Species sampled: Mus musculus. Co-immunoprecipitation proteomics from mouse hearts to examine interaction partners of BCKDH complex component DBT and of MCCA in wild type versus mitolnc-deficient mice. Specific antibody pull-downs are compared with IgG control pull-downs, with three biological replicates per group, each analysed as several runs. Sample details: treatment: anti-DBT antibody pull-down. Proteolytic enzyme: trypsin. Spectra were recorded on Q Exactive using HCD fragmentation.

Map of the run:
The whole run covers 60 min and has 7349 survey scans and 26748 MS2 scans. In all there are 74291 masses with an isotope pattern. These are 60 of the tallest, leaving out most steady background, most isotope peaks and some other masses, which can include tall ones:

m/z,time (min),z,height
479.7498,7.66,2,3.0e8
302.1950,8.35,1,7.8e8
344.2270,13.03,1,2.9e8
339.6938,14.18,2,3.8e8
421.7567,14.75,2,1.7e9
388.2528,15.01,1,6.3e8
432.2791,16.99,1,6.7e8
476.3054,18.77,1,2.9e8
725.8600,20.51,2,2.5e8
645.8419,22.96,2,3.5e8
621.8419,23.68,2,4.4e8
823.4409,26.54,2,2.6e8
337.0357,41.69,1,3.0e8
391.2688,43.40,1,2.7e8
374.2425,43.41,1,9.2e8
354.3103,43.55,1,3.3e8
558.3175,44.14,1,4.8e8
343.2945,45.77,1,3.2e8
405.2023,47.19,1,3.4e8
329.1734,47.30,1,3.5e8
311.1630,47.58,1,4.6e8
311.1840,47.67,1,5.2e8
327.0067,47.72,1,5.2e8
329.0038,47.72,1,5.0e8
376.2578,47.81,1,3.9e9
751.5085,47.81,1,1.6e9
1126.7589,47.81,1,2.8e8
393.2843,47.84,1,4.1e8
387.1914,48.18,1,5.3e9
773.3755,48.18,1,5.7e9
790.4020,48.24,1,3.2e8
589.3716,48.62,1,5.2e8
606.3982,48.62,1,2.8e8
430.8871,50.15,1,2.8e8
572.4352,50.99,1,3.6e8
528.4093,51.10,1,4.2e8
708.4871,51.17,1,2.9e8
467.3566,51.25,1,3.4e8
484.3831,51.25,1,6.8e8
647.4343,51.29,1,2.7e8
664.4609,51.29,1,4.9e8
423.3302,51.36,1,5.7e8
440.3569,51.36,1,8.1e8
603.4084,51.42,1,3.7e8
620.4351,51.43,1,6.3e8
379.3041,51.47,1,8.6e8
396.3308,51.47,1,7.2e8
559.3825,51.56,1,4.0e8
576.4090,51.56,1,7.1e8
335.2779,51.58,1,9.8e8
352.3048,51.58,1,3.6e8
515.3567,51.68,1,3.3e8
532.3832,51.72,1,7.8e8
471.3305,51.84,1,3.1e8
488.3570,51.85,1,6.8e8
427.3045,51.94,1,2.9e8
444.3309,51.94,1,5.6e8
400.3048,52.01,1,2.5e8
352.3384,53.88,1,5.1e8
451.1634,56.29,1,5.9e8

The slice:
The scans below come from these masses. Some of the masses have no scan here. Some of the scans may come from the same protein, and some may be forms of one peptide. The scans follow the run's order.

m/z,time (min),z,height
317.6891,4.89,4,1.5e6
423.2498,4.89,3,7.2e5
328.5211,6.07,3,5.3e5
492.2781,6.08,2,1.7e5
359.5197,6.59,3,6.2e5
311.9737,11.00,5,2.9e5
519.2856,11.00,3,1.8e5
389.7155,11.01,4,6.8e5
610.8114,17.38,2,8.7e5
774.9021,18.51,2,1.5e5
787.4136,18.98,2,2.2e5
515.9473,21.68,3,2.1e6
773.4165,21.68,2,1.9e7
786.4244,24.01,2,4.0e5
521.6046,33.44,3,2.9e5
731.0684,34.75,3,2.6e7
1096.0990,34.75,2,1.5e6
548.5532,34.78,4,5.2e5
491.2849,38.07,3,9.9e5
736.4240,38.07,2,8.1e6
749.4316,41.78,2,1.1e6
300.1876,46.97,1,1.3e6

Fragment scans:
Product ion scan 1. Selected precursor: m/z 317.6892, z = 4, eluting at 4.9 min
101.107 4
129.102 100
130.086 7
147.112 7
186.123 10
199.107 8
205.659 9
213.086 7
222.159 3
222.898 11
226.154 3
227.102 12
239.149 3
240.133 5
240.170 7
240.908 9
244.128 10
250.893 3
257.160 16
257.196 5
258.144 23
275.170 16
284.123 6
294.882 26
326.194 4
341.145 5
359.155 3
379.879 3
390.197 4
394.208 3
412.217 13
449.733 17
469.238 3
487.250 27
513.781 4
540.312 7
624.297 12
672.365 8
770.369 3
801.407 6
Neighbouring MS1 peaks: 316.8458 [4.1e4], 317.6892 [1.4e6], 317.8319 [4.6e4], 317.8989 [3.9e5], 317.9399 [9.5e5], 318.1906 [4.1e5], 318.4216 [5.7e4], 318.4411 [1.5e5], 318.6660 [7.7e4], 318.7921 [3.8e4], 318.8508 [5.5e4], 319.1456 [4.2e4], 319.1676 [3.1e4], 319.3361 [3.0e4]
Likeliest peptide: IKKPEGKPDQK (99%)
Source protein: Matrin-3 (Matr3, Q8K310)
Fragment ions: Imm-K = 101.107; y1-H2O = 129.102; y1-NH3 = 130.086; y1 = 147.112; y4 2+ = 244.128; y2-H2O = 257.160; y2-NH3 = 258.144; y2 = 275.170; internal-PEG = 284.123; internal-PDQ = 341.145; y3 = 390.197; internal-KPEG = 412.217; y8 2+ = 449.733; y4-H2O = 469.238; y4 = 487.250; y9 2+ = 513.781; internal-PEGKPD = 624.297; y6 = 672.365; y7 = 801.407

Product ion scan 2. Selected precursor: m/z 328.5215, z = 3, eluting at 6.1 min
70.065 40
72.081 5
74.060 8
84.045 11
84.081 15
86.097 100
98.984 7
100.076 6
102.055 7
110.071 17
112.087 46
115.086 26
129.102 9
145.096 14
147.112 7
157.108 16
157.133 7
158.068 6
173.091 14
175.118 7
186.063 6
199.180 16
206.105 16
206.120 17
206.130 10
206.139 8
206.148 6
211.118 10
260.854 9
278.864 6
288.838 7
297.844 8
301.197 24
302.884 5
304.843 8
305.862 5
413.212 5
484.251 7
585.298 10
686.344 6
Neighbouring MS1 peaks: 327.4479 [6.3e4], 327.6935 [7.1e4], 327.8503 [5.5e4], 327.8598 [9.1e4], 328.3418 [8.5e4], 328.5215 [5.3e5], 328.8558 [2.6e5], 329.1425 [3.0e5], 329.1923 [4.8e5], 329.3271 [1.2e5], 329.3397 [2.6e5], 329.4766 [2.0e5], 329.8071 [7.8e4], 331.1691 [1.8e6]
Likeliest peptide: LIATTAHEK (99%)
Source protein: Tyrosine-protein kinase SYK (Syk, P48025)
Fragment ions: y1 2+ = 74.060; Imm-E-H2O = 84.045; Imm-K-NH3 = 84.081; Imm-L/I = 86.097; Imm-E = 102.055; Imm-H = 110.071; y1-H2O = 129.102; y1 = 147.112; a2 = 199.180; y3 = 413.212; y4 = 484.251; y5 = 585.298; y6 = 686.344

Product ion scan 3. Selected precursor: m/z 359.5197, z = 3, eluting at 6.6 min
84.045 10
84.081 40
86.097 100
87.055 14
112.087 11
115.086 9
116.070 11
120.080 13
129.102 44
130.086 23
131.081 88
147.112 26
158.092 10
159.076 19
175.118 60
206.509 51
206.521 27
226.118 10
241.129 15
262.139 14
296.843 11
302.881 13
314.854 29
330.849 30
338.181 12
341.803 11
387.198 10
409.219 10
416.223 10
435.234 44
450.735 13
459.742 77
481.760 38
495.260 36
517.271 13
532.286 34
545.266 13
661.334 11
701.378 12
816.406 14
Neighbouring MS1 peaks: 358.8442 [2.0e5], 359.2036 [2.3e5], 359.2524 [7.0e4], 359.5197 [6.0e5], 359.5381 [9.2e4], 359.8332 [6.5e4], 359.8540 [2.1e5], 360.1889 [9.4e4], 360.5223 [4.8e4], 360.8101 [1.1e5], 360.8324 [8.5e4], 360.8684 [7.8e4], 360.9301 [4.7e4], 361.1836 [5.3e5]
Likeliest peptide: SATREPPYR (99%)
Source protein: Matrin-3 (Matr3, Q8K310)
Fragment ions: Imm-E-H2O = 84.045; Imm-R-NH3 = 112.087; a2 = 131.081; y1-NH3 = 158.092; b2 = 159.076; y1 = 175.118; y2 = 338.181; internal-TRE = 387.198; y6 2+ = 409.219; b4 = 416.223; y3 = 435.234; y7-H2O 2+ = 450.735; y7 2+ = 459.742; y8 2+ = 495.260; a5 = 517.271; y4 = 532.286; b5 = 545.266; y5 = 661.334

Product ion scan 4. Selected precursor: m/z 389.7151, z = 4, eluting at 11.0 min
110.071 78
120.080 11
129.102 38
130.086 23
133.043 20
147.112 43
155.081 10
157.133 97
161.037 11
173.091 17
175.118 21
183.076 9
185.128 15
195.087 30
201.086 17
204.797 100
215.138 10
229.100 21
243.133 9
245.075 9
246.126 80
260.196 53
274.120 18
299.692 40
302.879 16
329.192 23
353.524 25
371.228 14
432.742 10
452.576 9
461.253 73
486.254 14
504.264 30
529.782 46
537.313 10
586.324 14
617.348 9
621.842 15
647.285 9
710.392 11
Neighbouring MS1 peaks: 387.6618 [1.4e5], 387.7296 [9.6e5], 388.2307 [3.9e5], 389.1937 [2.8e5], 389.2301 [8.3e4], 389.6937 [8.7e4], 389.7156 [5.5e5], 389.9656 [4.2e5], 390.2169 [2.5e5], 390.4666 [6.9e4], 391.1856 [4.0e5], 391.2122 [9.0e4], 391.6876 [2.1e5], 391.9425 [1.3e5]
Likeliest peptide: AIEALHGHELRPGR (99%)
Source protein: RNA-binding protein 14 (Rbm14, Q8C2Q3)
Fragment ions: Imm-H = 110.071; internal-PG = 155.081; a2 = 157.133; internal-EA-CO = 173.091; y1 = 175.118; internal-EA-H2O = 183.076; b2 = 185.128; internal-HG = 195.087; internal-EA = 201.086; internal-IE-CO = 215.138; internal-IE = 243.133; y5 2+ = 299.692; y3 = 329.192; y9 3+ = 353.524; y7 2+ = 432.742; y8 2+ = 461.253; y9 2+ = 529.782; y10 2+ = 586.324; y11 2+ = 621.842; y6-NH3 = 710.392

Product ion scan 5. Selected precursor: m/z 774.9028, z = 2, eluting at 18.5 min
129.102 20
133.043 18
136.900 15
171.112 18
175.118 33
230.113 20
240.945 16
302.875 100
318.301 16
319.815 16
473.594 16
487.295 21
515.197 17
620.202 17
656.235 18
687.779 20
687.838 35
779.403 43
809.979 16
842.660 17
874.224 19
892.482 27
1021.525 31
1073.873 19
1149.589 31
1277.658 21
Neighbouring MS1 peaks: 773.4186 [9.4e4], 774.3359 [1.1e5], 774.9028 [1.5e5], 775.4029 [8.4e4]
Likeliest peptide: VATQQEIYEAQLR (99%)
Source protein: RING finger protein 207 (Rnf207, Q3V3A7)
Fragment ions: b2 = 171.112; y1 = 175.118; y4 = 487.295; y6 = 779.403; y7 = 892.482; y8 = 1021.525; y9 = 1149.589; y10 = 1277.658

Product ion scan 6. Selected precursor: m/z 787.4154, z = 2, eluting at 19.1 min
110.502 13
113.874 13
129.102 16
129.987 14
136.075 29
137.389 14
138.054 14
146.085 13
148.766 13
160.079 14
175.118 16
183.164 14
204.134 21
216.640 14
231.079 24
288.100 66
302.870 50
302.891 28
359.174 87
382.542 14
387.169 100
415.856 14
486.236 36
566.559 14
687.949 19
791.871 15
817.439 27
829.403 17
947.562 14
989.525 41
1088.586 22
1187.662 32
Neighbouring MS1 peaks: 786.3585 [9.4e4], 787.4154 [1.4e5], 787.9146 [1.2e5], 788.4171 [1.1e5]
Likeliest peptide: [Formyl]-AMGVVVATGVNTEIGK (40%)
Source protein: Sarcoplasmic/endoplasmic reticulum calcium ATPase 2 (Atp2a2, O55143), if the peptide is right
Fragment ions: y1-H2O = 129.102; y2 = 204.134; b2 = 231.079; b3 = 288.100; a4 = 359.174; b4 = 387.169; b5 = 486.236; y8 = 817.439; y10 = 989.525; y11 = 1088.586; y12 = 1187.662

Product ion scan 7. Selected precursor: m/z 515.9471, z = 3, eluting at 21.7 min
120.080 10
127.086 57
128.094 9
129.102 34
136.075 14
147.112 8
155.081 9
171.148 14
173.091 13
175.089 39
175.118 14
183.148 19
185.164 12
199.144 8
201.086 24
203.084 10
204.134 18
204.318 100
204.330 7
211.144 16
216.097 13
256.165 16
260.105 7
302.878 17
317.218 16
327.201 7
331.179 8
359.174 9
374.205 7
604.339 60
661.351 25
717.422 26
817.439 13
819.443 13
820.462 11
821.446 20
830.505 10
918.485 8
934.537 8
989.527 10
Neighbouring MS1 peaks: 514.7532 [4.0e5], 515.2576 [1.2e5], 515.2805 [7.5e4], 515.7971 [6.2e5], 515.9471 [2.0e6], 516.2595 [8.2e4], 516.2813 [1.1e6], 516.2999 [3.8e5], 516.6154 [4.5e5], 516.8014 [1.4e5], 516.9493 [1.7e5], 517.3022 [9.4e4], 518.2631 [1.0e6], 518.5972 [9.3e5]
Likeliest peptide: AMGVVVATGVNTEIGK (99%)
Source protein: Sarcoplasmic/endoplasmic reticulum calcium ATPase 2 (Atp2a2, O55143)
Fragment ions: y1-H2O = 129.102; y1 = 147.112; a2 = 175.089; b2 = 203.084; y2 = 204.134; internal-GVV = 256.165; b3 = 260.105; y3 = 317.218; y6 2+ = 331.179; b4 = 359.174; y6 = 661.351; y8 = 817.439; y9 = 918.485; y10 = 989.527

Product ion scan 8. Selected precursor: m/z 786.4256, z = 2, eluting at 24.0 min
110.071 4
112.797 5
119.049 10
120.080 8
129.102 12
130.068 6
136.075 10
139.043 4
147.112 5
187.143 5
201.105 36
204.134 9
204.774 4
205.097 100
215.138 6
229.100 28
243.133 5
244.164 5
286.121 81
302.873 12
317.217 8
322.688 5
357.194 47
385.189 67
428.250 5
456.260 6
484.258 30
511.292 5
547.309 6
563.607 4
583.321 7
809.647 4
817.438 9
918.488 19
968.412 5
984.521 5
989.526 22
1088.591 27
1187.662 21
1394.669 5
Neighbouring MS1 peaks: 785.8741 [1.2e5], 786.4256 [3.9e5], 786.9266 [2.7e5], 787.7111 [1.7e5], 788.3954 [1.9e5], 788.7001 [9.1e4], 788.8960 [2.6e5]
Against scan 7, this peptide measures about 26.02 Da heavier. Recurring here: that scan's y1, y2, y3, y8, y9 and y10. Moved by the same mass: that scan's b2 to 229.100, b3 to 286.121, b4 to 385.189.
Likeliest peptide: [Delta:H(2)C(2)]-AMGVVVATGVNTEIGK (90%)
Source protein: Sarcoplasmic/endoplasmic reticulum calcium ATPase 2 (Atp2a2, O55143)
Fragment ions: y1-H2O = 129.102; y1 = 147.112; a2 = 201.105; y2 = 204.134; internal-EI-CO = 215.138; b2 = 229.100; internal-EI = 243.133; b3 = 286.121; y3 = 317.217; a4 = 357.194; b4 = 385.189; y4-H2O = 428.250; a5 = 456.260; b5 = 484.258; y5 = 547.309; b6 = 583.321; y8 = 817.438; y9 = 918.488; y10 = 989.526; y11 = 1088.591; y12 = 1187.662

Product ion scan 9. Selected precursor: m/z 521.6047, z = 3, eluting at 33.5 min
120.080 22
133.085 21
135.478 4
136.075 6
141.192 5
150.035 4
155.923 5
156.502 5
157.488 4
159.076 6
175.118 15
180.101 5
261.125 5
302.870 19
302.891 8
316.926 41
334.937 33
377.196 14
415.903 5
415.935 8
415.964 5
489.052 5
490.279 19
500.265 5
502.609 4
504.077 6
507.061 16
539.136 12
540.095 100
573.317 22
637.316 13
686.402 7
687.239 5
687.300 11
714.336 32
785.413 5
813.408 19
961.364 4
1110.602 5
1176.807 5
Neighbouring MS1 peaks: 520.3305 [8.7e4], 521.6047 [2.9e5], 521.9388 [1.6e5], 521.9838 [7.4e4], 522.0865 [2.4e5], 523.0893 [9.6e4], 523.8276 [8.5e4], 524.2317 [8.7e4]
Likeliest peptide: DALREEVLM[Oxidation]LMAR (99%)
Source protein: Small ribosomal subunit protein mS39 (Ptcd3, Q14C51)
Fragment ions: a2 = 159.076; y1 = 175.118; y3 = 377.196; y4 = 490.279; y5-CH4SO = 573.317; y5 = 637.316; y6-CH4SO = 686.402; b6 = 714.336; a7 = 785.413; b7 = 813.408

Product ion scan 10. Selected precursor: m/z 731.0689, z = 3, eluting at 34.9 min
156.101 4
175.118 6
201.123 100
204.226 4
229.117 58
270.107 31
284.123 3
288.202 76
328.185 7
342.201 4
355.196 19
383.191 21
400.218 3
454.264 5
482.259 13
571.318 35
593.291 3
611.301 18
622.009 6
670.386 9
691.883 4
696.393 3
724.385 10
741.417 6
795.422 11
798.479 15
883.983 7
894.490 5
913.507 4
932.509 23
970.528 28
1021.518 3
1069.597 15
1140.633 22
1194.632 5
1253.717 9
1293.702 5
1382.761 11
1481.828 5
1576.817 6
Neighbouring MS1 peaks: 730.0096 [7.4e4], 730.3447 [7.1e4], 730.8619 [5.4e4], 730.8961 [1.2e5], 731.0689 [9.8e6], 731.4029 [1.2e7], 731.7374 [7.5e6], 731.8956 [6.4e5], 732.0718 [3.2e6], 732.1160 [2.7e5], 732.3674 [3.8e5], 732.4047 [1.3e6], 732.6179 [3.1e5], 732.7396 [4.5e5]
Likeliest peptide: DIVPGDIVEIAVGDKVPADIR (99%)
Source protein: Sarcoplasmic/endoplasmic reticulum calcium ATPase 2 (Atp2a2, O55143)
Fragment ions: y1 = 175.118; a2 = 201.123; b2 = 229.117; internal-PGD = 270.107; internal-PAD = 284.123; y2 = 288.202; b3 = 328.185; internal-IVE = 342.201; internal-PGDI = 383.191; internal-VGDK = 400.218; a5 = 454.264; b5 = 482.259; y5 = 571.318; internal-PGDIVE = 611.301; y18 3+ = 622.009; y6 = 670.386; y13 2+ = 691.883; y14 2+ = 741.417; y7 = 798.479; y17 2+ = 883.983; y8 = 913.507; y18 2+ = 932.509; y9 = 970.528; y10 = 1069.597; y11 = 1140.633; y12 = 1253.717; y13 = 1382.761; y14 = 1481.828

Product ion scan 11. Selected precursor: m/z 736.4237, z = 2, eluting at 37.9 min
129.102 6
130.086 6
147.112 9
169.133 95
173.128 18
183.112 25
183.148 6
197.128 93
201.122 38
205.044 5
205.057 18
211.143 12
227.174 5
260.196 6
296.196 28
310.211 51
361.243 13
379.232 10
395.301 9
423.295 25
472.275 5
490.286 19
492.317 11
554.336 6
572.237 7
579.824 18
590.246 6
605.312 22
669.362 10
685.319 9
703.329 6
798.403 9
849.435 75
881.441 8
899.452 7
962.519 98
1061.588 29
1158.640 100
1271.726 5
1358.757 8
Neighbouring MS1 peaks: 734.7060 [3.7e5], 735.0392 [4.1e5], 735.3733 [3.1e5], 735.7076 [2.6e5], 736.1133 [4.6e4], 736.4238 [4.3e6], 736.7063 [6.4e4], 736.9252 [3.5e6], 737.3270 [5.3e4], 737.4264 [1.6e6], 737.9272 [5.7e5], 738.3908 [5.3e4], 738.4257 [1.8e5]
Likeliest peptide: ISLPVILMDETLK (99%)
Source protein: Sarcoplasmic/endoplasmic reticulum calcium ATPase 2 (Atp2a2, O55143)
Fragment ions: y1-H2O = 129.102; y1-NH3 = 130.086; y1 = 147.112; internal-PV-CO = 169.133; a2 = 173.128; b2-H2O = 183.112; internal-LP-CO = 183.148; internal-PV = 197.128; b2 = 201.122; internal-LP = 211.143; internal-IL = 227.174; y2 = 260.196; b3-H2O = 296.196; internal-LPV = 310.211; y3 = 361.243; internal-LPVI = 423.295; y4-H2O = 472.275; y4 = 490.286; b5-H2O = 492.317; internal-PVILM = 554.336; y10 2+ = 579.824; y5 = 605.312; internal-PVILMD = 669.362; y7 = 849.435; y8 = 962.519; y9 = 1061.588; y10 = 1158.640; y11 = 1271.726; y12 = 1358.757

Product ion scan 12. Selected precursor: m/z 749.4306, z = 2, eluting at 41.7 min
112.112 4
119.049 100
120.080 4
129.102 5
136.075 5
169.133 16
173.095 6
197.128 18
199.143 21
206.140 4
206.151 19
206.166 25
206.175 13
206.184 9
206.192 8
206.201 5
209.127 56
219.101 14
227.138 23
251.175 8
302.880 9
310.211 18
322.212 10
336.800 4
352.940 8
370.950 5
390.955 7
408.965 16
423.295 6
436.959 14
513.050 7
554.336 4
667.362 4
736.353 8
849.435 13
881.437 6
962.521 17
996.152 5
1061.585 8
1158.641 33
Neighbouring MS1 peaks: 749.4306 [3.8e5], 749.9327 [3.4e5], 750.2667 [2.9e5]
Compared with scan 11, the neutral mass is about 26.01 Da heavier. The peaks in common include scan 11's y7, y8, y9 and y10. Moved by the same mass: scan 11's b2 to 227.138.
Likeliest peptide: [Delta:H(2)C(2)]-ISLPVILMDETLK (85%)
Source protein: Sarcoplasmic/endoplasmic reticulum calcium ATPase 2 (Atp2a2, O55143)
Fragment ions: a1 = 112.112; y1-H2O = 129.102; a2 = 199.143; b2-H2O = 209.127; b2 = 227.138; internal-LPV = 310.211; b3-H2O = 322.212; internal-LPVI = 423.295; internal-PVILM = 554.336; y6 = 736.353; y7 = 849.435; y8 = 962.521; y9 = 1061.585; y10 = 1158.641

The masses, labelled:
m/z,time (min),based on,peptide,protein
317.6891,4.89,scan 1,IKKPEGKPDQK,Matr3
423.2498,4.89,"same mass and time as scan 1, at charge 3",IKKPEGKPDQK,Matr3
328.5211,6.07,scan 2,LIATTAHEK,Syk
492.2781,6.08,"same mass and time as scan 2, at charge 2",LIATTAHEK,Syk
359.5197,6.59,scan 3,SATREPPYR,Matr3
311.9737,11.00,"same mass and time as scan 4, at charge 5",AIEALHGHELRPGR,Rbm14
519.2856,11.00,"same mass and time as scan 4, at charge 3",AIEALHGHELRPGR,Rbm14
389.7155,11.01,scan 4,AIEALHGHELRPGR,Rbm14
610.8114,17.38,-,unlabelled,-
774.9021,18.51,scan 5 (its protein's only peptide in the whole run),VATQQEIYEAQLR,Rnf207 (rests on one peptide)
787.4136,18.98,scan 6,[Formyl]-AMGVVVATGVNTEIGK (only a guess),"Atp2a2, if the peptide is right"
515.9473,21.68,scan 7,AMGVVVATGVNTEIGK,Atp2a2
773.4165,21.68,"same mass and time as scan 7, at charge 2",AMGVVVATGVNTEIGK,Atp2a2
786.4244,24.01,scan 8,[Delta:H(2)C(2)]-AMGVVVATGVNTEIGK,Atp2a2
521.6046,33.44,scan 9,DALREEVLM[Oxidation]LMAR,Ptcd3
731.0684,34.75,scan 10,DIVPGDIVEIAVGDKVPADIR,Atp2a2
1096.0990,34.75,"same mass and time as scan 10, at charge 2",DIVPGDIVEIAVGDKVPADIR,Atp2a2
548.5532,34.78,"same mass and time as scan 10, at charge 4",DIVPGDIVEIAVGDKVPADIR,Atp2a2
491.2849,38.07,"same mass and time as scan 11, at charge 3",ISLPVILMDETLK,Atp2a2
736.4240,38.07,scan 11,ISLPVILMDETLK,Atp2a2
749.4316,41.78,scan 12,[Delta:H(2)C(2)]-ISLPVILMDETLK,Atp2a2
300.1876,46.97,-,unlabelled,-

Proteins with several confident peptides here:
- Scans 1 and 3: 2 peptides of Matrin-3 (Matr3, Q8K310). These scans cover residues 164-172 and 477-487 of its 846 residues.
- Scans 7, 8, 10, 11 and 12: 3 peptides of Sarcoplasmic/endoplasmic reticulum calcium ATPase 2 (Atp2a2, O55143). These scans cover residues 144-164, 219-234 and 972-984 of its 1044 residues. Scan 6 may belong here too.